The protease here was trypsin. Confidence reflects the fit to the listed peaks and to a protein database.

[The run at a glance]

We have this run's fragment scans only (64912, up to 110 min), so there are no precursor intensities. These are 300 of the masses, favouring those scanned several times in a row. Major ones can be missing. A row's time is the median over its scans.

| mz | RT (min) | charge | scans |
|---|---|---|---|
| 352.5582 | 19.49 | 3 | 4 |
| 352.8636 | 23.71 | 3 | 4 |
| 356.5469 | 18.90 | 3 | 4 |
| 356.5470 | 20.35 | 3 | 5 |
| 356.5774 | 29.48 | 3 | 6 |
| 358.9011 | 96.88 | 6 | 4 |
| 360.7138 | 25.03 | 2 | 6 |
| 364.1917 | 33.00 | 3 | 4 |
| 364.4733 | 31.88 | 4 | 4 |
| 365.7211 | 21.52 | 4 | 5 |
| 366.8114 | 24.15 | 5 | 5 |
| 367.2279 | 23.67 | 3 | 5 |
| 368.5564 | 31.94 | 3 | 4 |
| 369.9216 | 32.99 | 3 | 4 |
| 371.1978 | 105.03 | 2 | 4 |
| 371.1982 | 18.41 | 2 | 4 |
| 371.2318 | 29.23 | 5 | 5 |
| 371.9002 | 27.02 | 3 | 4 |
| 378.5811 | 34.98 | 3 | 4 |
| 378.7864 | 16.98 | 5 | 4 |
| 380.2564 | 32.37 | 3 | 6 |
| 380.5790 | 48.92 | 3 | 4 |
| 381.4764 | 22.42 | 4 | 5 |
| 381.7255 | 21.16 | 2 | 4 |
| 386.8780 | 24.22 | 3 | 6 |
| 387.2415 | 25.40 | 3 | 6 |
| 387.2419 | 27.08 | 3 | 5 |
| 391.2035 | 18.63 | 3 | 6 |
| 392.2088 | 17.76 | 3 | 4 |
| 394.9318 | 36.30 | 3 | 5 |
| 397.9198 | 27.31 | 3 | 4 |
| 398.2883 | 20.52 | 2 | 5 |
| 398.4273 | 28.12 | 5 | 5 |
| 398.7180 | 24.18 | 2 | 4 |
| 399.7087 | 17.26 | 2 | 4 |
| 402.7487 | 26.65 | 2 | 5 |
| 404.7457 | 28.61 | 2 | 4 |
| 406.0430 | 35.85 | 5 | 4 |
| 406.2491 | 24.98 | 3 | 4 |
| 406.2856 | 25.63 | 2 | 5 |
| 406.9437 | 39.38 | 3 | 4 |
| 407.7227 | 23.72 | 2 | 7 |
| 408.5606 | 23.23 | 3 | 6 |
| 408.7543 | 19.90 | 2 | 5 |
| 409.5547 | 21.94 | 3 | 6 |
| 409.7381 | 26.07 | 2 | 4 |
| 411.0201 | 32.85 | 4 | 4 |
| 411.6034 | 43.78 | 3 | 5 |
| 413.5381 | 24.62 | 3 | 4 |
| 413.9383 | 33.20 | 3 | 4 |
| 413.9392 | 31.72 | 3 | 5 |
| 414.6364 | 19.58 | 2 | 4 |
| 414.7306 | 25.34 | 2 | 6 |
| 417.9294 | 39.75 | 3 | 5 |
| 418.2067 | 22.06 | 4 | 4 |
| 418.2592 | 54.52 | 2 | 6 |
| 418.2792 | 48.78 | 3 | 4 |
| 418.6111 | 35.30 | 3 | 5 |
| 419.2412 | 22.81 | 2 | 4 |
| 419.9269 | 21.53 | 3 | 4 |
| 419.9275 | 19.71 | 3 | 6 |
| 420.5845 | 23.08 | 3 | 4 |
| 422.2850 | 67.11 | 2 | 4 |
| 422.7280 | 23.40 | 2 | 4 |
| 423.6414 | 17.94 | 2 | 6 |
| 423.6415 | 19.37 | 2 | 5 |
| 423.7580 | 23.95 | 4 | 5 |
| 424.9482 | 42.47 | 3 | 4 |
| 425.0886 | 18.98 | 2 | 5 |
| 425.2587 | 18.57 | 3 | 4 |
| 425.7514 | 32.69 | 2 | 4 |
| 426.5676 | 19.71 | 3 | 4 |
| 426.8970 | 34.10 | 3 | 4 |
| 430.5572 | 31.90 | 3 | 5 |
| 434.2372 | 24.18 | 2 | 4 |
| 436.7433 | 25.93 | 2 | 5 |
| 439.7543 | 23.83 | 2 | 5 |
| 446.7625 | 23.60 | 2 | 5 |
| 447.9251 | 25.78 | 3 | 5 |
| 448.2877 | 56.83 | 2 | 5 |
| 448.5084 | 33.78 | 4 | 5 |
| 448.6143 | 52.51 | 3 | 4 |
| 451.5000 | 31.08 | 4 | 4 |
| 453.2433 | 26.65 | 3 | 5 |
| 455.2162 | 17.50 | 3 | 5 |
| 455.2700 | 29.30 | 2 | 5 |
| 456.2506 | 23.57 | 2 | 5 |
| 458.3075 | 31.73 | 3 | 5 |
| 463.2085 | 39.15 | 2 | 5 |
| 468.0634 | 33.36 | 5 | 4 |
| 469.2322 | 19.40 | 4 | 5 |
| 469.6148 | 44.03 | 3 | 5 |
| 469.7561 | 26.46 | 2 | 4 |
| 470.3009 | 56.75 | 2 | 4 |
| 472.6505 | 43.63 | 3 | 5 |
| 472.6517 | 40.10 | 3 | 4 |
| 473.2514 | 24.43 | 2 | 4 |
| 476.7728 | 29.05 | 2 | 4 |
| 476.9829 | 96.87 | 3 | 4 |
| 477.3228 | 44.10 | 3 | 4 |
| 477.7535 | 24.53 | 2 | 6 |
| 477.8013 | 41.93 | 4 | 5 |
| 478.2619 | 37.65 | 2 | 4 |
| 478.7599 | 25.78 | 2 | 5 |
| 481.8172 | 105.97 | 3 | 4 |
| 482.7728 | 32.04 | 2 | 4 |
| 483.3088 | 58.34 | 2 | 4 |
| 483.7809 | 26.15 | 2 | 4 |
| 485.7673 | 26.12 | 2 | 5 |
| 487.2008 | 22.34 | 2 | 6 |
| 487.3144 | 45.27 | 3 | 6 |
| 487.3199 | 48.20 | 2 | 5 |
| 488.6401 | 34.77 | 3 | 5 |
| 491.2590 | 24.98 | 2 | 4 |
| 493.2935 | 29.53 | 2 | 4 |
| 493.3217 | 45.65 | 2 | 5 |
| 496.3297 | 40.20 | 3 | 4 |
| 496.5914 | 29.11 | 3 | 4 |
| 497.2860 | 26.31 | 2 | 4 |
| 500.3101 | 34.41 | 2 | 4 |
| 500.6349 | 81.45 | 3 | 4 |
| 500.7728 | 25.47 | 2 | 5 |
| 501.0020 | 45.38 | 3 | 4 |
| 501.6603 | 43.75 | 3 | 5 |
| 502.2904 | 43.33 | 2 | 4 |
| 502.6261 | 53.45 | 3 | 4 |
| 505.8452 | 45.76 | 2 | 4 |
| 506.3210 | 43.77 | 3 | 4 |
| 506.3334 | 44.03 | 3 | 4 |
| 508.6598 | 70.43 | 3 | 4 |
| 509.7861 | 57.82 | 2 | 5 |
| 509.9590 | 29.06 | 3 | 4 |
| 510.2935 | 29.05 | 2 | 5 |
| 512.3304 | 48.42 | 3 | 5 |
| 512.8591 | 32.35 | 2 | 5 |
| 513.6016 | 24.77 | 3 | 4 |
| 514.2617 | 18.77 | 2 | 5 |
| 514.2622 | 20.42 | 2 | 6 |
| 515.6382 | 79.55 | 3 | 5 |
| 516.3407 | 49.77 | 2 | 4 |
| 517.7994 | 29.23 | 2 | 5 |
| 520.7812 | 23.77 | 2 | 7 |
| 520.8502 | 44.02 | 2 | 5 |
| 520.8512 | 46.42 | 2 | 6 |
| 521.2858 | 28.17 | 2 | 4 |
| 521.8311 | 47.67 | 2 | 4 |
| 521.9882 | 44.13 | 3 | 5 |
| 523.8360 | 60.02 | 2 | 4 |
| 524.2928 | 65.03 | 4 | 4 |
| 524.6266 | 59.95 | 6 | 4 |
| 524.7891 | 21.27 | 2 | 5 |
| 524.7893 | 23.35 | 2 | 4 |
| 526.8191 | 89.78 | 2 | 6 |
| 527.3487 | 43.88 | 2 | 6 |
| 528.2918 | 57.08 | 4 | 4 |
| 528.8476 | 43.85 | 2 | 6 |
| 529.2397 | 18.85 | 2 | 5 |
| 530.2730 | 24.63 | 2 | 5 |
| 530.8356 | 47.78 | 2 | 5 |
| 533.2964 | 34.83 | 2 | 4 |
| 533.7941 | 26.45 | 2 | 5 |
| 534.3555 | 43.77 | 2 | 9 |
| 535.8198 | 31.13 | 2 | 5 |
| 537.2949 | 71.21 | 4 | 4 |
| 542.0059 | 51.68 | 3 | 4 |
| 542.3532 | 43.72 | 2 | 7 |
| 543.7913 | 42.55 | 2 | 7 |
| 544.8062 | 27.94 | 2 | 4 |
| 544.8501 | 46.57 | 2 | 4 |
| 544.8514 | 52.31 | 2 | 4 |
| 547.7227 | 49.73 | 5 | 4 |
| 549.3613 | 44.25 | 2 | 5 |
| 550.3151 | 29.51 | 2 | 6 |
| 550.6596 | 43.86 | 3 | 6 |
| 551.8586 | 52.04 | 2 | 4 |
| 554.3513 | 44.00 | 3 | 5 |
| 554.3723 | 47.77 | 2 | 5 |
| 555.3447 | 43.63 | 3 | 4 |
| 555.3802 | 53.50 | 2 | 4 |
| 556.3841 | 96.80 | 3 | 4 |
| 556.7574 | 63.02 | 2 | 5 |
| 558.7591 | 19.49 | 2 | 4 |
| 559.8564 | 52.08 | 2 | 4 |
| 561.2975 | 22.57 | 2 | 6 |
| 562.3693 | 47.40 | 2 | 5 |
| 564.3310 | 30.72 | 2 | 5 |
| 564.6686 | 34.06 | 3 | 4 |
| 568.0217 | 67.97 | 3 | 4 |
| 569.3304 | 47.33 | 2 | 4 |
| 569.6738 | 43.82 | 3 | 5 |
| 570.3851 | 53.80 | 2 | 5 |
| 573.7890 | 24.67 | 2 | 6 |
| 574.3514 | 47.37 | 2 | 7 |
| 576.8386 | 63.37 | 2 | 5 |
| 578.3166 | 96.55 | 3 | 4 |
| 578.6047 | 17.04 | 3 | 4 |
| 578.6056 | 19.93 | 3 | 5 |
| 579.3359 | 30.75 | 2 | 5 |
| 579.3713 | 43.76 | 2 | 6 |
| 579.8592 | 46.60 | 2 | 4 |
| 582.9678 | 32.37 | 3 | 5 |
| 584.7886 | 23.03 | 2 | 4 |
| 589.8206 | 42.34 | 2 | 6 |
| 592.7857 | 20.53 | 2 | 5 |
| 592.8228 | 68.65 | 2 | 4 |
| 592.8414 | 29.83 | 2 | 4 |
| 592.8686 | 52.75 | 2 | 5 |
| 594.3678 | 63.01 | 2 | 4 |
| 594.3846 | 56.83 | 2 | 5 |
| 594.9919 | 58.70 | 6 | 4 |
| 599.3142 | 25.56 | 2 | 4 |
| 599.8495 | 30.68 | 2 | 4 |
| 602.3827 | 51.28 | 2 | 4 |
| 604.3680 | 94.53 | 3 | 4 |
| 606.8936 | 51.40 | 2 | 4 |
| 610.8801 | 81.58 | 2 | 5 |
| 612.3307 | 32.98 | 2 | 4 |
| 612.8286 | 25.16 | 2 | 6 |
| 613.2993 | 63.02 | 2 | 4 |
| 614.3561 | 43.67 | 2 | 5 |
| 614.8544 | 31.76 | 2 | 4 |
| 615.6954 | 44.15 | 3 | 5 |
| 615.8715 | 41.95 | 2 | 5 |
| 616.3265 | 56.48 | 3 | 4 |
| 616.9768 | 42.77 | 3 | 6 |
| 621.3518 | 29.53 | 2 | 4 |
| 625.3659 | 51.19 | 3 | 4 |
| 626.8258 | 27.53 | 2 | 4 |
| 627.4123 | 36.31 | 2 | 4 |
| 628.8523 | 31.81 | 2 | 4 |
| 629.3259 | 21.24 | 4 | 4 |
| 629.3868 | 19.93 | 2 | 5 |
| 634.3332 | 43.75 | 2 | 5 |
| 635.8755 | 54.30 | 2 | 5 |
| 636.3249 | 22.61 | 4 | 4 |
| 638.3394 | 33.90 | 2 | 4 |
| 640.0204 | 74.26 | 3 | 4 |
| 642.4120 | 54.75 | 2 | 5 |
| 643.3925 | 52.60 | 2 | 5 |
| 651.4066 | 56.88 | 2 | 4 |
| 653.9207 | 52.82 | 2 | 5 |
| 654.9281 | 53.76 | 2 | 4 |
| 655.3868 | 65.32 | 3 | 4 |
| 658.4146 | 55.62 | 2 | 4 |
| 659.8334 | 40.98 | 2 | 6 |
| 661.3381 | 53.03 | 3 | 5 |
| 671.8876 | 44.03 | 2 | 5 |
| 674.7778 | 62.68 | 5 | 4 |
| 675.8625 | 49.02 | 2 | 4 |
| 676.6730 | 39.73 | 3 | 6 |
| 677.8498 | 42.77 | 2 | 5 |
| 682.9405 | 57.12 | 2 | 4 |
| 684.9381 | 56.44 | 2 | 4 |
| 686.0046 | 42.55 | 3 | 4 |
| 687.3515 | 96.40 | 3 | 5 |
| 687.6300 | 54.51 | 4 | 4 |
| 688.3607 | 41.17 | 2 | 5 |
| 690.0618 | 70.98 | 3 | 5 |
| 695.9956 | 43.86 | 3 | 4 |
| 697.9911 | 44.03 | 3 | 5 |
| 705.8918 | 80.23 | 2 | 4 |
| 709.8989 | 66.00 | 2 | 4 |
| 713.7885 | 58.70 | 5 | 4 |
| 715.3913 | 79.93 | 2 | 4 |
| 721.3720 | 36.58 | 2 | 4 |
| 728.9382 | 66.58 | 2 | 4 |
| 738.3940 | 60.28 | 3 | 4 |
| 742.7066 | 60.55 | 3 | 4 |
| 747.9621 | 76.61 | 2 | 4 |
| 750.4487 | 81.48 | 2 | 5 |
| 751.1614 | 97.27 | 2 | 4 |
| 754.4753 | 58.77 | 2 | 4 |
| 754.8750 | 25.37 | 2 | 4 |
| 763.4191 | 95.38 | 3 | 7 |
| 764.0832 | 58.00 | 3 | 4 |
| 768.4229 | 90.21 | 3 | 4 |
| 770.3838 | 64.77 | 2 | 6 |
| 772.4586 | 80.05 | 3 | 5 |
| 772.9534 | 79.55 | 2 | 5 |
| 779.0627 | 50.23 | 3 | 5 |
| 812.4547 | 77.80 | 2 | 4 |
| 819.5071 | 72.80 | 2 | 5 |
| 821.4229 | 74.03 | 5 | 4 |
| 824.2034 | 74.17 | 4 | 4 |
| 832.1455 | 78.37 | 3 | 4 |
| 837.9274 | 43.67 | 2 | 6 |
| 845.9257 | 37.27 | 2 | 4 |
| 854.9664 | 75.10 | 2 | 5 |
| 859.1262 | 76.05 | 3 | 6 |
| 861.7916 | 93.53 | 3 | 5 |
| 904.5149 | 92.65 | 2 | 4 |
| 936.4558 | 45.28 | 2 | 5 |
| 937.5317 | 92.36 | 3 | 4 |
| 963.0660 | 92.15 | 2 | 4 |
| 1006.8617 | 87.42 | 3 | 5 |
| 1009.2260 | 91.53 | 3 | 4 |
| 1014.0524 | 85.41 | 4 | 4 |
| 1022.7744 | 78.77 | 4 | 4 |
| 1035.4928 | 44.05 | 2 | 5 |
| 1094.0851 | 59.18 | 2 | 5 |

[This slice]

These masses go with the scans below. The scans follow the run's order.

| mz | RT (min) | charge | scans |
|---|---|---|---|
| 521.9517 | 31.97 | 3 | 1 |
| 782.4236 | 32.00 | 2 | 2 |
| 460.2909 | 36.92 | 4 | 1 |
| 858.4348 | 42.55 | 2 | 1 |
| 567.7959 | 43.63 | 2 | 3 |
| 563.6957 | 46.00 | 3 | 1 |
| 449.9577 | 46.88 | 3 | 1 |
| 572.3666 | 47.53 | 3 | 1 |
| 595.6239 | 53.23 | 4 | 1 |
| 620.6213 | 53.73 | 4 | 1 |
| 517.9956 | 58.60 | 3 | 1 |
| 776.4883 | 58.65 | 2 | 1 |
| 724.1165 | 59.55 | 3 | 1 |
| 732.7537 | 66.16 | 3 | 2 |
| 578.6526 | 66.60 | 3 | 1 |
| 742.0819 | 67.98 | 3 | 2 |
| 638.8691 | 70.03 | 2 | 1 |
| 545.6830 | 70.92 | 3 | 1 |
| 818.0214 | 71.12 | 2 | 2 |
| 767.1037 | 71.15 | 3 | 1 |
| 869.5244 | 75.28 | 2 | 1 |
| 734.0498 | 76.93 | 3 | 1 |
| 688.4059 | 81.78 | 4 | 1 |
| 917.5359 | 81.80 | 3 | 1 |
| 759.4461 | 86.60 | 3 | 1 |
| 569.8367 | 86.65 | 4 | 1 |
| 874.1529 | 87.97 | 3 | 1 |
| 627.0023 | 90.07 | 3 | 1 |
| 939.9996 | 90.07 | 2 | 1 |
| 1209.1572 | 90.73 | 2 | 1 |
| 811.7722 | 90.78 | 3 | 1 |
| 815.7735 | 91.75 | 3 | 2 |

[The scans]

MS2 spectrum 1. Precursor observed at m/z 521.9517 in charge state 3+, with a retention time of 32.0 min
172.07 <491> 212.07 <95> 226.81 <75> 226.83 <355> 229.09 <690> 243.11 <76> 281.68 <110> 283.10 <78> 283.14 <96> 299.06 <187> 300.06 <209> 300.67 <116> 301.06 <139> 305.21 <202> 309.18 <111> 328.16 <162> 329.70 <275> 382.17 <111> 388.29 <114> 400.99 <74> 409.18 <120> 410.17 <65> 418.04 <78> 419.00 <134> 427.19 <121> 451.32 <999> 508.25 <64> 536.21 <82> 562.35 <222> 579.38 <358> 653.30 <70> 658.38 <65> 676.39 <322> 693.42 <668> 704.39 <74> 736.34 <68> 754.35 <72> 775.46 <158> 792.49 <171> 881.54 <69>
Peak labels:
451.32 → y1 +K(+304.21)
579.38 → y2 +Q
693.42 → y3 +N
792.49 → y4 +V
172.07 → b2 +NG
229.09 → b3 +G
328.16 → b4 +V
562.35 → y2-NH3
281.68 → y2-NH3^2
676.39 → y3-NH3
775.46 → y4-NH3
212.07 → b3-NH3
382.17 → b5-NH3
653.30 → b8-H2O
754.35 → b9-H2O
243.11 → NQ internal
305.21 → cleaved tag
Interpretation: NGGVAGNTTVNQK(+304.21)
Match confidence: almost certain, 99%

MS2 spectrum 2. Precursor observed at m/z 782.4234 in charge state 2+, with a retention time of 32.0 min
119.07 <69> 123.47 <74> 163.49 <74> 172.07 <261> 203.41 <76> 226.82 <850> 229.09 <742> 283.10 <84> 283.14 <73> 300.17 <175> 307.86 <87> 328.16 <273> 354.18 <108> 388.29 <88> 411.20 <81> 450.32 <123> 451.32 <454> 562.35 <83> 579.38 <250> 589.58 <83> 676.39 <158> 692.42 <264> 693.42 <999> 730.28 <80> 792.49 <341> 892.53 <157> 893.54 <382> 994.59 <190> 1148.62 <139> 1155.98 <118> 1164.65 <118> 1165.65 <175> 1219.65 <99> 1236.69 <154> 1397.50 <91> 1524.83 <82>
The same neutral mass as scan 1, in a different charge state and at about the same time. Recurring here: scan 1's b2, b3, b4, y1, y2, y3 and y4.
Peak labels:
451.32 → y1 +K(+304.21)
579.38 → y2 +Q
693.42 → y3 +N
792.49 → y4 +V
893.54 → y5 +T
994.59 → y6 +T
1165.65 → y8 +GN
1236.69 → y9 +A
172.07 → b2 +NG
229.09 → b3 +G
328.16 → b4 +V
562.35 → y2-NH3
676.39 → y3-NH3
1148.62 → y8-NH3
1219.65 → y9-NH3
300.17 → a4
Interpretation: NGGVAGNTTVNQK(+304.21)
Match confidence: almost certain, 99%

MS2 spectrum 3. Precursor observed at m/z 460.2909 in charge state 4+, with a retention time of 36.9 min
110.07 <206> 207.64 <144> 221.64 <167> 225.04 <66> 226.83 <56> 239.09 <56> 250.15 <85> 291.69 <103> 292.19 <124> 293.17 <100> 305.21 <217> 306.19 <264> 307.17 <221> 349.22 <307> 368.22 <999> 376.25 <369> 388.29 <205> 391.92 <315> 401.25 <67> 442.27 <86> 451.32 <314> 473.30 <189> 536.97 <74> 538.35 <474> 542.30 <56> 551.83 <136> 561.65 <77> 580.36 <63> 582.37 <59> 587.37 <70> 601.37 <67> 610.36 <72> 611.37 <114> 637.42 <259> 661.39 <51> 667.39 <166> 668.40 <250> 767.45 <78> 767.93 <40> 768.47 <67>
Peak labels:
451.32 → y1 +K(+304.21)
538.35 → y2 +S
637.42 → y3 +V
442.27 → b1 +(+304.21)-H
221.64 → b1^2
250.15 → b2^2 +G
307.17 → b3^2 +N
349.22 → b4^3 +K(+304.21)
551.83 → b5^2 +G
368.22 → b5^3
601.37 → b6^2 +V
401.25 → b6^3
661.39 → GNK(+304.21)G internal
110.07 → imm(H)
305.21 → cleaved tag
Interpretation: (+304.21)-HGNK(+304.21)GVVSK(+304.21)
Match confidence: almost certain, 99%

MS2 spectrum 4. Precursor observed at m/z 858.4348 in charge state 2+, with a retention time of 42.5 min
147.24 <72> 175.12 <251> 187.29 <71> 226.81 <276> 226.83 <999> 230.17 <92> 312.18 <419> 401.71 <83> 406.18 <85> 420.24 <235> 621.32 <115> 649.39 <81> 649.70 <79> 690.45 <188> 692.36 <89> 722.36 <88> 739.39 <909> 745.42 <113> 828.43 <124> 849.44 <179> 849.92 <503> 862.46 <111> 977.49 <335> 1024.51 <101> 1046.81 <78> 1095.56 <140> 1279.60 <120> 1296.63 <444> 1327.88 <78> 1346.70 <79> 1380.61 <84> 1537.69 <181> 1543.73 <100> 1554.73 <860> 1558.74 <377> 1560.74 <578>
Peak labels:
175.12 → y1 +R
312.18 → y2 +H
739.39 → y6
1024.51 → y9 +GLD
1095.56 → y10 +A
1296.63 → y12 +NS
420.24 → b1 +(+304.21)-D
621.32 → b3 +NS
692.36 → b4 +A
862.46 → b6 +GL
977.49 → b7 +D
722.36 → y6-NH3
1279.60 → y12-NH3
849.44 → precursor-H2O^2
849.92 → precursor-NH3^2
Interpretation: (+304.21)-DNSAGLDLANEHR
Match confidence: almost certain, 99%

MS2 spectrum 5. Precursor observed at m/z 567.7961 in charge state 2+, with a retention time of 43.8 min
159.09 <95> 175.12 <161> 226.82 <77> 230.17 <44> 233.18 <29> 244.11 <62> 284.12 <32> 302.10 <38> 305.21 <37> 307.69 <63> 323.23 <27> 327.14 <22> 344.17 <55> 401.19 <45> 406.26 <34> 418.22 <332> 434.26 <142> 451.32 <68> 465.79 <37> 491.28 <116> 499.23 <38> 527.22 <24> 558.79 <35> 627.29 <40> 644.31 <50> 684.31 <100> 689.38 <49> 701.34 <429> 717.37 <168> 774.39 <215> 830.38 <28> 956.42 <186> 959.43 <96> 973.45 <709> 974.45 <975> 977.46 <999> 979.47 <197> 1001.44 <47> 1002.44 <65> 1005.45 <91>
Peak labels:
175.12 → y1 +R
418.22 → y3 +GW
644.31 → y5 +PE
701.34 → y6 +G
434.26 → b1 +(+304.21)-E
491.28 → b2 +G
717.37 → b4 +PE
774.39 → b5 +G
344.17 → y2-NH3
401.19 → y3-NH3
627.29 → y5-NH3
684.31 → y6-NH3
406.26 → a1
689.38 → a4
558.79 → precursor-H2O^2
284.12 → GPE internal
159.09 → imm(W)
305.21 → cleaved tag
Interpretation: (+304.21)-EGPEGWR
Match confidence: almost certain, 99%

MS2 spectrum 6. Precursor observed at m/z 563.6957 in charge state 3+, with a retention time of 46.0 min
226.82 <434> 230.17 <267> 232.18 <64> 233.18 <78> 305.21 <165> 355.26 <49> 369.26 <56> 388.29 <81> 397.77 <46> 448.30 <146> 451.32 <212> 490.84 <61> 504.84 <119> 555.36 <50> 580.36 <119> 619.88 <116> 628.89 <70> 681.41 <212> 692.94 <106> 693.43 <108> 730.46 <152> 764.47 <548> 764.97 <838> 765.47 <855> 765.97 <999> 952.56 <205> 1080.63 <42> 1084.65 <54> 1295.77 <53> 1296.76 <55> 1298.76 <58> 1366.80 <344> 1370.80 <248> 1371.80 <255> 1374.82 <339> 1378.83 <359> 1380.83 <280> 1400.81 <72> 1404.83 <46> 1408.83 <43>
Peak labels:
451.32 → y1 +K(+304.21)
580.36 → y2 +E
681.41 → y3 +T
952.56 → y6 +GTL
369.26 → b1^2 +(+304.21)-K(+304.21)
397.77 → b2^2 +G
448.30 → b3^2 +T
504.84 → b4^2 +L
555.36 → b5^2 +T
619.88 → b6^2 +E
305.21 → cleaved tag
Interpretation: (+304.21)-K(+304.21)GTLTEK(+304.21)
Match confidence: almost certain, 99%

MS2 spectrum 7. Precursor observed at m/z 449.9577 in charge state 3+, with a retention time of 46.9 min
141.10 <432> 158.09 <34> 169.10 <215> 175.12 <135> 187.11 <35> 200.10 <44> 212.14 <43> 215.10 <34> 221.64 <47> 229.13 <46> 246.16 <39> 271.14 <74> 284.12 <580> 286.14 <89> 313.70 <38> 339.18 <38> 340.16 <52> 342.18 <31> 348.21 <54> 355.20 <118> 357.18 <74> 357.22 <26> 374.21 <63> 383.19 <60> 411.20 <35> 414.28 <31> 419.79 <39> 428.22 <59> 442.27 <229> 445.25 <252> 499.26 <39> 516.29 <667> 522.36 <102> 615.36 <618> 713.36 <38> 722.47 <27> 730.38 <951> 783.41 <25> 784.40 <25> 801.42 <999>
Peak labels:
522.36 → y2 +AK(+304.21)
722.47 → y4 +SI
442.27 → b1 +(+304.21)-H
221.64 → b1^2
313.70 → b3^2 +IA
357.22 → b4^2 +S
348.21 → b4-H2O^2
414.28 → a1
Interpretation: (+304.21)-HIASIAK(+304.21)
Match confidence: highly likely, 90%

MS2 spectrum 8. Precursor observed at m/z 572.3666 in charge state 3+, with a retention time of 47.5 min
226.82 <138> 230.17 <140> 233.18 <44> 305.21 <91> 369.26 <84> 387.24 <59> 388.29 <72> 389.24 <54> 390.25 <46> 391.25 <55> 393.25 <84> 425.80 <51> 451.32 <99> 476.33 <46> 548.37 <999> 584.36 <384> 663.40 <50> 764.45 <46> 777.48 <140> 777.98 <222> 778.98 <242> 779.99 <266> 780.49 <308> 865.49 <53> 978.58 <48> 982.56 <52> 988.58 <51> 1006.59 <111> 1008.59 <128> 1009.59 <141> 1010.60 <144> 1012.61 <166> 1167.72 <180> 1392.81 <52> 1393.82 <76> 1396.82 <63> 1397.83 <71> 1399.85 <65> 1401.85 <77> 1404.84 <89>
Peak labels:
451.32 → y1 +K(+304.21)
548.37 → y2 +P
663.40 → y3 +D
764.45 → y4 +T
865.49 → y5 +T
978.58 → y6 +L
369.26 → b1^2 +(+304.21)-K(+304.21)
425.80 → b2^2 +L
476.33 → b3^2 +T
1167.72 → b5 +TD
584.36 → b5^2
305.21 → cleaved tag
Interpretation: (+304.21)-K(+304.21)LTTDPK(+304.21)
Match confidence: almost certain, 99%

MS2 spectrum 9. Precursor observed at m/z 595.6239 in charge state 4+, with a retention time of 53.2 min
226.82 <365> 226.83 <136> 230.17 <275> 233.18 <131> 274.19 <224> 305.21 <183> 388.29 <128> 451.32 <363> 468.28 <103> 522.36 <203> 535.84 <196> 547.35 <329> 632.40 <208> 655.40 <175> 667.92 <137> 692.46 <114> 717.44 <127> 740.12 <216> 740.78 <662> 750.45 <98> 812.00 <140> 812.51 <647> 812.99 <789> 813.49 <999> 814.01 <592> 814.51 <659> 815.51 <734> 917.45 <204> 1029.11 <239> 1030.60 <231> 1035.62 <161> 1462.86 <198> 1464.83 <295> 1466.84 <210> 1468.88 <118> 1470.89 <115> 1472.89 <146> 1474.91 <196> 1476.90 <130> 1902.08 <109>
Peak labels:
451.32 → y1 +K(+304.21)
655.40 → y6^2
468.28 → b1 +(+304.21)-Y
535.84 → b4^2 +GK(+304.21)L
305.21 → cleaved tag
Interpretation: (+304.21)-YGK(+304.21)LPEAEK(+304.21)K(+304.21)
Match confidence: about even, 60%

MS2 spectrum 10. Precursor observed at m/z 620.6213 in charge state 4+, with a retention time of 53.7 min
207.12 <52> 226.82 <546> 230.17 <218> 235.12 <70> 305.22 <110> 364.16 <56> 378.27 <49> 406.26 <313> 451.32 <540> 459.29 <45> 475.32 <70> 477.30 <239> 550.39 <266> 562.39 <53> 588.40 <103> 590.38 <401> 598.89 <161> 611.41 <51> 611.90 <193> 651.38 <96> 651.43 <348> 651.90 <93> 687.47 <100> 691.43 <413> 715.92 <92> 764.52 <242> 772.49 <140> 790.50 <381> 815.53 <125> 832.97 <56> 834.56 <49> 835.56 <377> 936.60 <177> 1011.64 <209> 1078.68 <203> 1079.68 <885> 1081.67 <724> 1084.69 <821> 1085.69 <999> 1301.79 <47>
Peak labels:
451.32 → y1 +K(+304.21)
226.82 → y3^3 +AR
1301.79 → y10
715.92 → y11^2 +E
832.97 → y13^2 +PH
475.32 → b2 +(+304.21)-VA
588.40 → b3 +L
687.47 → b4 +V
815.53 → b5 +Q
364.16 → PHE internal
305.22 → cleaved tag
Interpretation: (+304.21)-VALVQPHEPGATTVPARK(+304.21)
Match confidence: highly likely, 90%

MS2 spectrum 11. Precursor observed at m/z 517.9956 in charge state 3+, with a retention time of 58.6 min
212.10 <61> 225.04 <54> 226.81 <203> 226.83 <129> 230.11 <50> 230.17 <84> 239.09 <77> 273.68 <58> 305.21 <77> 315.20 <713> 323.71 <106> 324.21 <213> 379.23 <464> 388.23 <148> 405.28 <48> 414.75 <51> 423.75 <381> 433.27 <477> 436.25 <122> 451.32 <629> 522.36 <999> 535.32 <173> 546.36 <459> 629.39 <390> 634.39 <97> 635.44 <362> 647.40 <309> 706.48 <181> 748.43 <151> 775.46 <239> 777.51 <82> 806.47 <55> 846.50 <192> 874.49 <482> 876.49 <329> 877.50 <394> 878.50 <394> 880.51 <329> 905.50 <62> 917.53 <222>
Peak labels:
451.32 → y1 +K(+304.21)
522.36 → y2 +A
635.44 → y3 +L
706.48 → y4 +A
777.51 → y5 +A
433.27 → b1 +(+304.21)-Q
546.36 → b2 +L
647.40 → b3 +T
775.46 → b4 +Q
846.50 → b5 +A
917.53 → b6 +A
629.39 → b3-H2O
405.28 → a1
212.10 → TQ-H2O internal
230.11 → TQ internal
305.21 → cleaved tag
Interpretation: (+304.21)-QLTQAALAK(+304.21)
Match confidence: almost certain, 99%

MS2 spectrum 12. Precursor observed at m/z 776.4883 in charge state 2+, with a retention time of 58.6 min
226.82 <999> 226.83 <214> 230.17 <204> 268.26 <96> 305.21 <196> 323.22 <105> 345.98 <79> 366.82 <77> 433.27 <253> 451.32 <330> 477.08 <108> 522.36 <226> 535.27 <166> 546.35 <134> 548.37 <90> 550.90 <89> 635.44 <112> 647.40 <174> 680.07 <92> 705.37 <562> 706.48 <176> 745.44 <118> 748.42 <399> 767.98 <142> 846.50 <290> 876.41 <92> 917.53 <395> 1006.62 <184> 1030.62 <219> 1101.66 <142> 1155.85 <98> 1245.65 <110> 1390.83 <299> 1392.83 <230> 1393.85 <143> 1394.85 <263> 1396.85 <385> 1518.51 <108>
The same neutral mass as scan 11, in a different charge state and at about the same time. Shared peaks include scan 11's b2, b3, b5, b6, y1, y2, y3 and y4.
Peak labels:
451.32 → y1 +K(+304.21)
522.36 → y2 +A
635.44 → y3 +L
706.48 → y4 +A
1006.62 → y7 +TQA
433.27 → b1 +(+304.21)-Q
546.35 → b2 +L
647.40 → b3 +T
846.50 → b5 +QA
917.53 → b6 +A
1030.62 → b7 +L
1101.66 → b8 +A
767.98 → precursor-NH3^2
305.21 → cleaved tag
Interpretation: (+304.21)-QLTQAALAK(+304.21)
Match confidence: almost certain, 99%

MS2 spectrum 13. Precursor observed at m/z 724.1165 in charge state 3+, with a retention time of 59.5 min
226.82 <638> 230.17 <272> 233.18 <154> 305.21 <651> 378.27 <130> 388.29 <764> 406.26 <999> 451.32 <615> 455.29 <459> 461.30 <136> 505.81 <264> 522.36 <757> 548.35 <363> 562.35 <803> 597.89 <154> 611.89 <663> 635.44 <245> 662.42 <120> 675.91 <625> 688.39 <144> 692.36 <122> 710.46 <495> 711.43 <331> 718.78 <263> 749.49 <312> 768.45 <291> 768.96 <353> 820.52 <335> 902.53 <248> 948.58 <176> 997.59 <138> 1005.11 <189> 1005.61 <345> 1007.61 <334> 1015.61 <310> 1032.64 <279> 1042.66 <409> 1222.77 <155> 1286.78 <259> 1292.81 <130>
Peak labels:
451.32 → y1 +K(+304.21)
522.36 → y2 +A
635.44 → y3 +L
749.49 → y4 +N
820.52 → y5 +A
948.58 → y6 +Q
455.29 → b3^2 +(+304.21)-K(+304.21)GD
505.81 → b4^2 +T
562.35 → b5^2 +L
1222.77 → b6 +V
611.89 → b6^2
675.91 → b7^2 +Q
711.43 → b8^2 +A
768.45 → b9^2 +N
305.21 → cleaved tag
768.96 → b9^2 M+1
Interpretation: (+304.21)-K(+304.21)GDTLVQANLAK(+304.21)
Match confidence: almost certain, 99%

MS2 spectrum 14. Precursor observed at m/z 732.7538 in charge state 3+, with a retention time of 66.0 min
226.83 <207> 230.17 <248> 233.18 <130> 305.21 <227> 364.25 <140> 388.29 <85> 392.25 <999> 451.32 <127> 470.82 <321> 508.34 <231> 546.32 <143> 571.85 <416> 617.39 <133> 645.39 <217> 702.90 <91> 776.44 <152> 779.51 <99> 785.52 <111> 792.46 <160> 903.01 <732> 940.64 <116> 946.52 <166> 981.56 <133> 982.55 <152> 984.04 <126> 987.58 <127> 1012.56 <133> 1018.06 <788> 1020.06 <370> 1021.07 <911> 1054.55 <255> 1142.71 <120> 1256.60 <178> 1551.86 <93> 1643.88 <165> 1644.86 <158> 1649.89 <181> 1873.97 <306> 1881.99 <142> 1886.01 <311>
Peak labels:
451.32 → y1 +K(+304.21)
508.34 → y2 +G
940.64 → y3 +K(+304.21)
470.82 → y3^2
1142.71 → y5 +SD
571.85 → y5^2
702.90 → y7^2 +FD
1551.86 → y8 +F
776.44 → y8^2
903.01 → y11^2 +PGV
392.25 → b1 +(+304.21)-S
546.32 → b3 +PG
645.39 → b4 +V
792.46 → b5 +F
1054.55 → b7 +FD
1256.60 → b9 +SD
364.25 → a1
617.39 → a4
305.21 → cleaved tag
Interpretation: (+304.21)-SPGVFFDSDK(+304.21)GK(+304.21)
Match confidence: almost certain, 99%

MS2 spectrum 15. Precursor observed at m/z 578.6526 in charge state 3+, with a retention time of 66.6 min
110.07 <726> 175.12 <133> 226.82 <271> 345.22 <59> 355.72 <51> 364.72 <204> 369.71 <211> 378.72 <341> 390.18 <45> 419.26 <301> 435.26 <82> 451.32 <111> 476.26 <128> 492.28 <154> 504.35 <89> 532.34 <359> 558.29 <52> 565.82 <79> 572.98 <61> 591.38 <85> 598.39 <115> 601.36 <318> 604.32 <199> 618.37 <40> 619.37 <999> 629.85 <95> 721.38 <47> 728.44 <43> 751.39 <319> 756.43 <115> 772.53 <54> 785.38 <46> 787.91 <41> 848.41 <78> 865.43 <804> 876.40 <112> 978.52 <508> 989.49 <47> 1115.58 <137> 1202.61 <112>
Peak labels:
175.12 → y1 +R
345.22 → y3 +AV
476.26 → y4 +M
604.32 → y5 +Q
751.39 → y6 +F
865.43 → y7 +N
978.52 → y8 +L
1115.58 → y9 +H
558.29 → y9^2
1202.61 → y10 +S
419.26 → b1 +(+304.21)-N
532.34 → b2 +L
619.37 → b3 +S
756.43 → b4 +H
378.72 → b4^2
435.26 → b5^2 +L
492.28 → b6^2 +N
565.82 → b7^2 +F
629.85 → b8^2 +Q
848.41 → y7-NH3
601.36 → b3-H2O
369.71 → b4-H2O^2
504.35 → a2
591.38 → a3
728.44 → a4
572.98 → precursor-NH3^3
390.18 → NFQ internal
110.07 → imm(H)
Interpretation: (+304.21)-NLSHLNFQMAVR
Match confidence: almost certain, 99%

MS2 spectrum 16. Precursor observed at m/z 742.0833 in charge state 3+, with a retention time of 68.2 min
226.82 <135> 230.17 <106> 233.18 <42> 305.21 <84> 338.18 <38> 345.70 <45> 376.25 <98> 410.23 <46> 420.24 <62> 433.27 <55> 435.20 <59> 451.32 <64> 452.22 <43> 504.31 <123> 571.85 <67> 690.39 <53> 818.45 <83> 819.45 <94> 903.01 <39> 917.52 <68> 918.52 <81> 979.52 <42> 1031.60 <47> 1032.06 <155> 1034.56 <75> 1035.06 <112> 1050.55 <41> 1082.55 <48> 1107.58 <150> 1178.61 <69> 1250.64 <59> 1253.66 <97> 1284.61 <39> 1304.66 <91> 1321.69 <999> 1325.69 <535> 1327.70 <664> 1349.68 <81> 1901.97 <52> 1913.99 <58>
Peak labels: none made
Interpretation: unknown

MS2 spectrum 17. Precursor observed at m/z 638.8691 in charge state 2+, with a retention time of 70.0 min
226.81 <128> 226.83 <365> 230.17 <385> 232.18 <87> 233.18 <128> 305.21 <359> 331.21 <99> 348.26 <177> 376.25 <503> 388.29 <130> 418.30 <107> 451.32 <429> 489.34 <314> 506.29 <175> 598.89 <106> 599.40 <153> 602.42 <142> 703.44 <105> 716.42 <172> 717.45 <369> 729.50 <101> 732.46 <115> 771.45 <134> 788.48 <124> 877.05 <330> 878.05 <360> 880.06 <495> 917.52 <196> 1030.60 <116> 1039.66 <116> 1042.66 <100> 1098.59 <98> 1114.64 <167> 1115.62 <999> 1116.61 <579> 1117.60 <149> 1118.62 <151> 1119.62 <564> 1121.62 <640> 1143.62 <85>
Peak labels:
771.45 → y6
506.29 → b2 +(+304.21)-SN
716.42 → b4 +PI
305.21 → cleaved tag
Interpretation: (+304.21)-SNPILSWR
Match confidence: highly likely, 90%

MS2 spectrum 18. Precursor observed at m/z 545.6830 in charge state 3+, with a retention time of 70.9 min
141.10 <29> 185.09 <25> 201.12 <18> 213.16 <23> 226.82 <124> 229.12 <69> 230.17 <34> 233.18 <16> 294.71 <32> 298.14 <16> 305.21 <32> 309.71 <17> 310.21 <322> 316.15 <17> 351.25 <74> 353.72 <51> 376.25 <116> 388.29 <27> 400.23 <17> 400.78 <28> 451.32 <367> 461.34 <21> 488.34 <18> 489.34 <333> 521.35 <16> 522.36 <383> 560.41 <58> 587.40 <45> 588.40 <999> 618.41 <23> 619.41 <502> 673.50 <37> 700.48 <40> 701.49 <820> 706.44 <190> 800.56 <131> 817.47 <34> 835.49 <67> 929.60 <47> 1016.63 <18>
Peak labels:
451.32 → y1 +K(+304.21)
522.36 → y2 +A
619.41 → y3 +P
310.21 → y3^2
706.44 → y4 +S
353.72 → y4^2
835.49 → y5 +E
376.25 → b1 +(+304.21)-A
489.34 → b2 +L
588.40 → b3 +V
701.49 → b4 +I
800.56 → b5 +V
929.60 → b6 +E
1016.63 → b7 +S
817.47 → y5-H2O
461.34 → a2
560.41 → a3
673.50 → a4
185.09 → SP internal
201.12 → VE-CO internal
213.16 → LV internal
229.12 → VE internal
298.14 → VES-H2O internal
316.15 → VES internal
305.21 → cleaved tag
Interpretation: (+304.21)-ALVIVESPAK(+304.21)
Match confidence: almost certain, 99%

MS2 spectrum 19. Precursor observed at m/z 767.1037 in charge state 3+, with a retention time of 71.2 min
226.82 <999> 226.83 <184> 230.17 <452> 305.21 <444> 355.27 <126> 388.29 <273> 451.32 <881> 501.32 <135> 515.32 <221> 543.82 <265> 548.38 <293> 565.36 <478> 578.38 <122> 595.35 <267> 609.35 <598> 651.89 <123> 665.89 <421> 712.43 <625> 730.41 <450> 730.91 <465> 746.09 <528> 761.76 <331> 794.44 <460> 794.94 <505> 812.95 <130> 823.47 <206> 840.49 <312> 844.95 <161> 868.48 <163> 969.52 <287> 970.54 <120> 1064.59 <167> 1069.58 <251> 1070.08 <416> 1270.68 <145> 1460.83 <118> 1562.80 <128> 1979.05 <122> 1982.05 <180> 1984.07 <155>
Peak labels:
451.32 → y1 +K(+304.21)
565.36 → y2 +N
712.43 → y3 +F
840.49 → y4 +Q
969.52 → y5 +E
1270.68 → y8 +GML
515.32 → b3^2 +(+304.21)-K(+304.21)YE
543.82 → b4^2 +G
609.35 → b5^2 +M
665.89 → b6^2 +L
730.41 → b7^2 +E
794.44 → b8^2 +Q
305.21 → cleaved tag
730.91 → b7^2 M+1
794.94 → b8^2 M+1
Interpretation: (+304.21)-K(+304.21)YEGMLEQFNK(+304.21)
Match confidence: almost certain, 99%

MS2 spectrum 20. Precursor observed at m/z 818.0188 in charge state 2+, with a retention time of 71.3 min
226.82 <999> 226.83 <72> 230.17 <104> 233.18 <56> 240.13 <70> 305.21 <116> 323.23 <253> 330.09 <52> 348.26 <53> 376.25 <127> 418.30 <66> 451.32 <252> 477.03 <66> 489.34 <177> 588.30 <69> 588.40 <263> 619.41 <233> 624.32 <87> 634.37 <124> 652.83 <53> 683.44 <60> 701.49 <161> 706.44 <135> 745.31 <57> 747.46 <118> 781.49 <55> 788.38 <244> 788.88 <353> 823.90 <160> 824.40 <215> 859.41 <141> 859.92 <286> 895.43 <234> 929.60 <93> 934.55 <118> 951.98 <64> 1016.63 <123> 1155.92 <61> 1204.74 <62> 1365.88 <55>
Same neutral mass as scan 18, at another charge and at about the same time. The peaks in common include that scan's b2, b3, b4, b6, b7, y1, y3 and y4.
Peak labels:
451.32 → y1 +K(+304.21)
619.41 → y3 +PA
706.44 → y4 +S
934.55 → y6 +VE
376.25 → b1 +(+304.21)-A
489.34 → b2 +L
588.40 → b3 +V
701.49 → b4 +I
929.60 → b6 +VE
1016.63 → b7 +S
348.26 → a1
305.21 → cleaved tag
Interpretation: (+304.21)-ALVIVESPAK(+304.21)
Match confidence: almost certain, 99%

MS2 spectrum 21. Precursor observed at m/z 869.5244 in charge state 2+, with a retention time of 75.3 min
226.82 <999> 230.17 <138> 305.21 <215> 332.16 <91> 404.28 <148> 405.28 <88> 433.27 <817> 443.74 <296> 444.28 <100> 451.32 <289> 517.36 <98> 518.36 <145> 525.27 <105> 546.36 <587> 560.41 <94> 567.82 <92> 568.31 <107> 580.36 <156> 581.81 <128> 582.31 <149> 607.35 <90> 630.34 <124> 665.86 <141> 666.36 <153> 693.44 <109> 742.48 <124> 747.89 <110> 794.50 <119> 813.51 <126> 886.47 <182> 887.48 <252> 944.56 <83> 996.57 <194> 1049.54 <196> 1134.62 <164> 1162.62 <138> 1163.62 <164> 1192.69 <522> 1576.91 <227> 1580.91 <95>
Peak labels:
451.32 → y1 +K(+304.21)
580.36 → y2 +E
693.44 → y3 +L
794.50 → y4 +T
996.57 → y6 +AM
1192.69 → y8 +PV
433.27 → b1 +(+304.21)-Q
546.36 → b2 +I
742.48 → b4 +PV
813.51 → b5 +A
944.56 → b6 +M
405.28 → a1
518.36 → a2
305.21 → cleaved tag
Interpretation: (+304.21)-QIPVAMTLEK(+304.21)
Match confidence: almost certain, 99%

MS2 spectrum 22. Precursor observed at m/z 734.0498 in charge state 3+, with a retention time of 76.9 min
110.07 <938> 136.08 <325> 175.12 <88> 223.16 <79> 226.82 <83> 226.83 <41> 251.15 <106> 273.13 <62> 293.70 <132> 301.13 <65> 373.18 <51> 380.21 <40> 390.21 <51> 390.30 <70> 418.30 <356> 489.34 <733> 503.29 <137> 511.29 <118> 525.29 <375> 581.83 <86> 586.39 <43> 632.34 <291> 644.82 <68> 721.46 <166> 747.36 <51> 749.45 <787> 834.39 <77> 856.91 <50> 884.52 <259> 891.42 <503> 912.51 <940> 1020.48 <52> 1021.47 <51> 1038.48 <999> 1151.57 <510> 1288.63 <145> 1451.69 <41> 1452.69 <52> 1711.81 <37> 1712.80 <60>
Peak labels:
175.12 → y1 +R
390.21 → y3 +SQ
503.29 → y4 +L
632.34 → y5 +E
747.36 → y6 +D
834.39 → y7 +S
891.42 → y8 +G
1038.48 → y9 +F
1151.57 → y10 +L
1288.63 → y11 +H
644.82 → y11^2
1451.69 → y12 +Y
1711.81 → y14 +PY
418.30 → b1 +(+304.21)-I
489.34 → b2 +A
586.39 → b3 +P
749.45 → b4 +Y
912.51 → b5 +Y
525.29 → b6^2 +H
581.83 → b7^2 +L
373.18 → y3-NH3
1020.48 → y9-H2O
1021.47 → y9-NH3
390.30 → a1
721.46 → a4
884.52 → a5
223.16 → HL-CO internal
251.15 → HL internal
273.13 → YH-CO internal
301.13 → YH internal
110.07 → imm(H)
136.08 → imm(Y)
1452.69 → y12 M+1
1712.80 → y14 M+1
Interpretation: (+304.21)-IAPYYHLFGSDELSQR
Match confidence: almost certain, 99%

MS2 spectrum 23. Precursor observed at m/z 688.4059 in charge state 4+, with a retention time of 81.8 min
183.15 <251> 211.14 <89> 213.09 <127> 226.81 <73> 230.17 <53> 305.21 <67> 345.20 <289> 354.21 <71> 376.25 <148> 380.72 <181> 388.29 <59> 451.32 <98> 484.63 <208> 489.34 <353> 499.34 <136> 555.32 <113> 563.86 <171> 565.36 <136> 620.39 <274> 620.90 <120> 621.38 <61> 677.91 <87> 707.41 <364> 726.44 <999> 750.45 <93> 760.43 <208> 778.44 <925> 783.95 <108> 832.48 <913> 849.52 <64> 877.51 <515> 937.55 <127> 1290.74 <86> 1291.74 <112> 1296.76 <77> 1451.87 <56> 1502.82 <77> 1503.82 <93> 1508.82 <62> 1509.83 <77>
Peak labels:
451.32 → y1 +K(+304.21)
565.36 → y2 +N
499.34 → y3^2 +K(+304.21)
563.86 → y4^2 +E
677.91 → y6^2 +DL
1451.87 → y7 +P
726.44 → y7^2
484.63 → y7^3
783.95 → y8^2 +D
832.48 → y9^2 +P
555.32 → y9^3
937.55 → y11^2 +PI
376.25 → b1 +(+304.21)-A
489.34 → b2 +L
707.41 → b4 +MS
778.44 → b5 +A
877.51 → b6 +V
760.43 → b5-H2O
750.45 → a5
849.52 → a6
183.15 → PI-CO internal
211.14 → PI internal
213.09 → PD internal
305.21 → cleaved tag
Interpretation: (+304.21)-ALMSAVPIPDPDLEK(+304.21)NK(+304.21)
Match confidence: almost certain, 99%

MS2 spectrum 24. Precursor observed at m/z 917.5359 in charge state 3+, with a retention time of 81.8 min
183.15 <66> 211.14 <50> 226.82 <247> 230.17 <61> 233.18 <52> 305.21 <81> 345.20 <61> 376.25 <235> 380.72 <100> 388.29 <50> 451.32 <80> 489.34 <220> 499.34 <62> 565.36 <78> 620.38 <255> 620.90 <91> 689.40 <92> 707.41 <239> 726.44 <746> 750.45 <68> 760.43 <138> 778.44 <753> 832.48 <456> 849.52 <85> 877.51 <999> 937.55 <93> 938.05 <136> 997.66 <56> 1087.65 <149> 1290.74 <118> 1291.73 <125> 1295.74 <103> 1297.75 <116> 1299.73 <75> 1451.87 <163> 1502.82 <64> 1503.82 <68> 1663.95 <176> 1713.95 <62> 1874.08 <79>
Same neutral mass as scan 23, in a different charge state and at about the same time. Recurring here: that scan's b6, y1, y2, y3^2, y7, y7^2, y9^2 and y11^2.
Peak labels:
451.32 → y1 +K(+304.21)
565.36 → y2 +N
997.66 → y3 +K(+304.21)
499.34 → y3^2
1451.87 → y7
726.44 → y7^2
1663.95 → y9 +PD
832.48 → y9^2
1874.08 → y11 +PI
937.55 → y11^2
376.25 → b1 +(+304.21)-A
489.34 → b2 +L
620.38 → b3 +M
707.41 → b4 +S
778.44 → b5 +A
877.51 → b6 +V
1087.65 → b8 +PI
1299.73 → b10 +PD
689.40 → b4-H2O
760.43 → b5-H2O
750.45 → a5
849.52 → a6
183.15 → PI-CO internal
211.14 → PI internal
305.21 → cleaved tag
938.05 → y11^2 M+1
Interpretation: (+304.21)-ALMSAVPIPDPDLEK(+304.21)NK(+304.21)
Match confidence: almost certain, 99%

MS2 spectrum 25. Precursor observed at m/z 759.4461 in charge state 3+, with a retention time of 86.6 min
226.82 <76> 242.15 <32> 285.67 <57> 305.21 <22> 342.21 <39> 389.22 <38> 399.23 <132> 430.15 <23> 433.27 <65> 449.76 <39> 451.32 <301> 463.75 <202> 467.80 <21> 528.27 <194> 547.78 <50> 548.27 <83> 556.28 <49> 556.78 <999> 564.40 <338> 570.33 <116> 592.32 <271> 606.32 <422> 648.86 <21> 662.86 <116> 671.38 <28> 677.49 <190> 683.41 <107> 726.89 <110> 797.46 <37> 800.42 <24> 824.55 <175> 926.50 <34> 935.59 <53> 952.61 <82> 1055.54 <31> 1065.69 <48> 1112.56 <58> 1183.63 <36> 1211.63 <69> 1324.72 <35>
Peak labels:
451.32 → y1 +K(+304.21)
564.40 → y2 +L
677.49 → y3 +L
824.55 → y4 +F
952.61 → y5 +Q
1065.69 → y6 +I
433.27 → b1 +(+304.21)-Q
570.33 → b2 +H
285.67 → b2^2
683.41 → b3 +L
342.21 → b3^2
797.46 → b4 +N
399.23 → b4^2
926.50 → b5 +E
463.75 → b5^2
1055.54 → b6 +E
528.27 → b6^2
1112.56 → b7 +G
556.78 → b7^2
1211.63 → b8 +V
606.32 → b8^2
1324.72 → b9 +I
662.86 → b9^2
726.89 → b10^2 +Q
800.42 → b11^2 +F
935.59 → y5-NH3
547.78 → b7-H2O^2
548.27 → b7-NH3^2
1183.63 → a8
242.15 → IQ internal
389.22 → IQF internal
430.15 → NEEG internal
305.21 → cleaved tag
Interpretation: (+304.21)-QHLNEEGVIQFLLK(+304.21)
Match confidence: almost certain, 99%

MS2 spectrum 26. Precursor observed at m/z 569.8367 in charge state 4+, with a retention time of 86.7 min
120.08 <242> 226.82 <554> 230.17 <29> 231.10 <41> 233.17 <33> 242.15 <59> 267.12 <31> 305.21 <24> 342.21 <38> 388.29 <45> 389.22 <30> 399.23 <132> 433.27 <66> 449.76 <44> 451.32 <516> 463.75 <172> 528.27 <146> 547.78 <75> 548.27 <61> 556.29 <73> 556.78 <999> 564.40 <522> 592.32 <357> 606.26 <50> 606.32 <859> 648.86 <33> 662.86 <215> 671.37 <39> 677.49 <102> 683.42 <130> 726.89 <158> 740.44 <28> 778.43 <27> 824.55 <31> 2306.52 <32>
Same neutral mass as scan 25, at another charge and at about the same time. Recurring here: that scan's b7^2, b8^2, b9^2, b10^2, y1, y2, y3 and y4.
Peak labels:
451.32 → y1 +K(+304.21)
564.40 → y2 +L
677.49 → y3 +L
824.55 → y4 +F
740.44 → y10^2
433.27 → b1 +(+304.21)-Q
683.42 → b3 +HL
342.21 → b3^2
399.23 → b4^2 +N
463.75 → b5^2 +E
528.27 → b6^2 +E
556.78 → b7^2 +G
606.32 → b8^2 +V
662.86 → b9^2 +I
726.89 → b10^2 +Q
547.78 → b7-H2O^2
548.27 → b7-NH3^2
242.15 → IQ internal
389.22 → IQF internal
120.08 → imm(F)
305.21 → cleaved tag
Interpretation: (+304.21)-QHLNEEGVIQFLLK(+304.21)
Match confidence: almost certain, 99%

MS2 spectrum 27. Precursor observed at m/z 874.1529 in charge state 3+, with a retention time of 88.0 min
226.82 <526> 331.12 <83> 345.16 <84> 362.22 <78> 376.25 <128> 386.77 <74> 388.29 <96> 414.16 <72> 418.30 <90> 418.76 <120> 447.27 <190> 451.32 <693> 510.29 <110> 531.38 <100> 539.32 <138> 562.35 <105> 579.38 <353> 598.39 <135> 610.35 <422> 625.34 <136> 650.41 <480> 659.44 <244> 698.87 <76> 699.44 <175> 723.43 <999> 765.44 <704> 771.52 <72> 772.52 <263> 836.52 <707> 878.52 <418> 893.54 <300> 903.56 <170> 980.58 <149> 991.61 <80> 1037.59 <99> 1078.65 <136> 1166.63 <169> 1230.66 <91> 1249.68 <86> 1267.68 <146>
Peak labels:
451.32 → y1 +K(+304.21)
579.38 → y2 +Q
650.41 → y3 +A
765.44 → y4 +D
878.52 → y5 +I
991.61 → y6 +L
1078.65 → y7 +S
376.25 → b1 +(+304.21)-A
539.32 → b2 +Y
610.35 → b3 +A
723.43 → b4 +L
836.52 → b5 +I
893.54 → b6 +G
980.58 → b7 +S
1037.59 → b8 +G
1166.63 → b9 +E
1267.68 → b10 +T
562.35 → y2-NH3
1249.68 → b10-H2O
331.12 → GSGE internal
Interpretation: (+304.21)-AYALIGSGETFQSLIDAQK(+304.21)
Match confidence: almost certain, 99%
Looks chimeric with: (+304.21)-LIQLMNETVDGDYQTFK(+304.21) [z=3] - b2 531.38, y2 598.39, b3 659.44, y3 699.44, b4 772.52, b5 903.56

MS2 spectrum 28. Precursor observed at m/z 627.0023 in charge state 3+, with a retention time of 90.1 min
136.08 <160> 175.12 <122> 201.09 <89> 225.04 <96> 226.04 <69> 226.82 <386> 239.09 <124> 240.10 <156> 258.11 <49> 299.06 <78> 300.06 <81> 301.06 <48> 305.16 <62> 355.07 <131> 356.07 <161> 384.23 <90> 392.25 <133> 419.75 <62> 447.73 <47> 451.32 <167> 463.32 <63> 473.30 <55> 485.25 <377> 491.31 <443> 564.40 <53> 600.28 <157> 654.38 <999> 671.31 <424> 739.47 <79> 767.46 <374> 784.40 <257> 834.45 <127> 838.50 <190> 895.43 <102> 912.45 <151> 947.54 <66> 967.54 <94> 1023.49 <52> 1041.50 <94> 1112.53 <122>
Peak labels:
175.12 → y1 +R
485.25 → y3 +YF
600.28 → y4 +D
671.31 → y5 +A
784.40 → y6 +L
912.45 → y7 +Q
1041.50 → y8 +E
1112.53 → y9 +A
392.25 → b1 +(+304.21)-S
491.31 → b2 +V
654.38 → b3 +Y
767.46 → b4 +I
838.50 → b5 +A
967.54 → b6 +E
305.16 → y2-NH3
895.43 → y7-NH3
447.73 → y7-H2O^2
1023.49 → y8-H2O
473.30 → b2-H2O
463.32 → a2
739.47 → a4
201.09 → AE internal
240.10 → EQ-H2O internal
258.11 → EQ internal
136.08 → imm(Y)
Interpretation: (+304.21)-SVYIAEQLADYFR
Match confidence: almost certain, 99%

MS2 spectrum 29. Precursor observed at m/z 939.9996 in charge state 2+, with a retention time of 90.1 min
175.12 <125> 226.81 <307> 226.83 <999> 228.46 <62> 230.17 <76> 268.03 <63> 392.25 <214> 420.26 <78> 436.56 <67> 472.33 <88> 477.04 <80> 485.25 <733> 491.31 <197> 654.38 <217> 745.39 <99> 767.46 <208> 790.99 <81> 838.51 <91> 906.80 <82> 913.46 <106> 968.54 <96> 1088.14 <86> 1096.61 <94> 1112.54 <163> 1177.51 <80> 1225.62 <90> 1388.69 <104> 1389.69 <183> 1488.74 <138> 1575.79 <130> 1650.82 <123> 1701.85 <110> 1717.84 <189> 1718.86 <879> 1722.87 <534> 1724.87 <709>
The same neutral mass as scan 28, in a different charge state and at about the same time. The peaks in common include that scan's b1, b2, b3, b4, y1, y3 and y9.
Peak labels:
175.12 → y1 +R
485.25 → y3 +YF
1112.54 → y9
1225.62 → y10 +I
1388.69 → y11 +Y
392.25 → b1 +(+304.21)-S
491.31 → b2 +V
654.38 → b3 +Y
767.46 → b4 +I
Interpretation: (+304.21)-SVYIAEQLADYFR
Match confidence: almost certain, 99%

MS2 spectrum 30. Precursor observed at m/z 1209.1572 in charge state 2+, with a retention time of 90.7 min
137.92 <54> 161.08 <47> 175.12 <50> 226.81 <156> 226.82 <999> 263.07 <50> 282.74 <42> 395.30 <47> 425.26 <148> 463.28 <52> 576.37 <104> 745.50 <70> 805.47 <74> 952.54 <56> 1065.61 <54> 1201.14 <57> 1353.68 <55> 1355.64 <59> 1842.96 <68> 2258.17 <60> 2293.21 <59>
Peak labels:
175.12 → y1 +R
425.26 → y3 +HL
463.28 → b2 +(+304.21)-TG
576.37 → b3 +I
805.47 → b6 +SAA
952.54 → b7 +F
Interpretation: (+304.21)-TGISAAFLGNTAEQVIDHLR
Match confidence: highly likely, 90%

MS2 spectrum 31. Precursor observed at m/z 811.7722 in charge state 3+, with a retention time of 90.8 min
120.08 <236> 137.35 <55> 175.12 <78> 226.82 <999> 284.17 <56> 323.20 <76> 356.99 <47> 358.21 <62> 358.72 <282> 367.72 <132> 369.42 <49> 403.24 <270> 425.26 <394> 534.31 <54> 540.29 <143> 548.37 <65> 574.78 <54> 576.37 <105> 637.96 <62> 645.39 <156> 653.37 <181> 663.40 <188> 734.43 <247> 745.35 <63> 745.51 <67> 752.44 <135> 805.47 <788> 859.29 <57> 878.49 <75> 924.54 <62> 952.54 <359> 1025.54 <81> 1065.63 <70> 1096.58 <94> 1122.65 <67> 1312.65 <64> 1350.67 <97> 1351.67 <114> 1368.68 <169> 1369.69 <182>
Peak labels: none made
Interpretation: unidentified

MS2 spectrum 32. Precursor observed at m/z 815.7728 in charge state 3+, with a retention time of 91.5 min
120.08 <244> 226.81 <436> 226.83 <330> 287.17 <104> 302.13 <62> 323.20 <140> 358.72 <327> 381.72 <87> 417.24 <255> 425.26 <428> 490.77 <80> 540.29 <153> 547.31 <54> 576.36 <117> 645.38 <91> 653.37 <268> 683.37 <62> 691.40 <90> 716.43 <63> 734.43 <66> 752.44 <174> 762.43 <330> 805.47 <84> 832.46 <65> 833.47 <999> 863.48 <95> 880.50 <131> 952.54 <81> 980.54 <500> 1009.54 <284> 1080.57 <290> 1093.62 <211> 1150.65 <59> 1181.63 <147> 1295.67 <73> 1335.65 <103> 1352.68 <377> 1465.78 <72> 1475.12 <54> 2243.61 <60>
Relative to scan 30, the neutral mass is about 28.00 Da heavier. Recurring here: that scan's b3 and y3. Shifted by that mass: that scan's b6 to 833.47, b7 to 980.54.
Peak labels:
425.26 → y3 +HLR
540.29 → y4 +D
653.37 → y5 +I
752.44 → y6 +V
880.50 → y7 +Q
1009.54 → y8 +E
1080.57 → y9 +A
1181.63 → y10 +T
1295.67 → y11 +N
1352.68 → y12 +G
1465.78 → y13 +L
576.36 → b3 +(+304.21)-TGI
691.40 → b4 +S(+27.99)
762.43 → b5 +A
833.47 → b6 +A
980.54 → b7 +F
1093.62 → b8 +L
1150.65 → b9 +G
734.43 → y6-H2O
863.48 → y7-NH3
1335.65 → y12-NH3
805.47 → a6
952.54 → a7
120.08 → imm(F)
Interpretation: (+304.21)-TGIS(+27.99)AAFLGNTAEQVIDHLR
Match confidence: highly likely, 85%

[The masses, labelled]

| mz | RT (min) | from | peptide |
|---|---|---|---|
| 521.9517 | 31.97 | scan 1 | NGGVAGNTTVNQK(+304.21) |
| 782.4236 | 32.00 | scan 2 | NGGVAGNTTVNQK(+304.21) |
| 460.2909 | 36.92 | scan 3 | (+304.21)-HGNK(+304.21)GVVSK(+304.21) |
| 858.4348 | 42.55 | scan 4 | (+304.21)-DNSAGLDLANEHR |
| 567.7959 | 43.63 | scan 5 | (+304.21)-EGPEGWR |
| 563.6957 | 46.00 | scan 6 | (+304.21)-K(+304.21)GTLTEK(+304.21) |
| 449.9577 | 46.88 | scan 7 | (+304.21)-HIASIAK(+304.21) |
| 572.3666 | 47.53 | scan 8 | (+304.21)-K(+304.21)LTTDPK(+304.21) |
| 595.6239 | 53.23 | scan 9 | (+304.21)-YGK(+304.21)LPEAEK(+304.21)K(+304.21) (uncertain) |
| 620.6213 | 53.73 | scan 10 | (+304.21)-VALVQPHEPGATTVPARK(+304.21) |
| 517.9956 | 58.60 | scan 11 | (+304.21)-QLTQAALAK(+304.21) |
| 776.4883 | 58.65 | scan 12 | (+304.21)-QLTQAALAK(+304.21) |
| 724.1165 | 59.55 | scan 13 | (+304.21)-K(+304.21)GDTLVQANLAK(+304.21) |
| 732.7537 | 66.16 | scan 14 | (+304.21)-SPGVFFDSDK(+304.21)GK(+304.21) |
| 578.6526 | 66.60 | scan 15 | (+304.21)-NLSHLNFQMAVR |
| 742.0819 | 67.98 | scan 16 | unknown |
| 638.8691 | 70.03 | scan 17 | (+304.21)-SNPILSWR |
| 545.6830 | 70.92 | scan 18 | (+304.21)-ALVIVESPAK(+304.21) |
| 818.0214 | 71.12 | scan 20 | (+304.21)-ALVIVESPAK(+304.21) |
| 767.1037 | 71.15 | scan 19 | (+304.21)-K(+304.21)YEGMLEQFNK(+304.21) |
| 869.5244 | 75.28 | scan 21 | (+304.21)-QIPVAMTLEK(+304.21) |
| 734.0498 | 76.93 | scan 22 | (+304.21)-IAPYYHLFGSDELSQR |
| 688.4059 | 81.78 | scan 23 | (+304.21)-ALMSAVPIPDPDLEK(+304.21)NK(+304.21) |
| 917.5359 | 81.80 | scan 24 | (+304.21)-ALMSAVPIPDPDLEK(+304.21)NK(+304.21) |
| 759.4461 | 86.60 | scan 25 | (+304.21)-QHLNEEGVIQFLLK(+304.21) |
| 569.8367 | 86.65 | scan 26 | (+304.21)-QHLNEEGVIQFLLK(+304.21) |
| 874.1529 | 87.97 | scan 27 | (+304.21)-AYALIGSGETFQSLIDAQK(+304.21) |
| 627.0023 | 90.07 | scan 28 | (+304.21)-SVYIAEQLADYFR |
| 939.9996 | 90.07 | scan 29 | (+304.21)-SVYIAEQLADYFR |
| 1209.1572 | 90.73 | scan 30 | (+304.21)-TGISAAFLGNTAEQVIDHLR |
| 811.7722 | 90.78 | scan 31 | unknown |
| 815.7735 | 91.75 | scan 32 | (+304.21)-TGIS(+27.99)AAFLGNTAEQVIDHLR |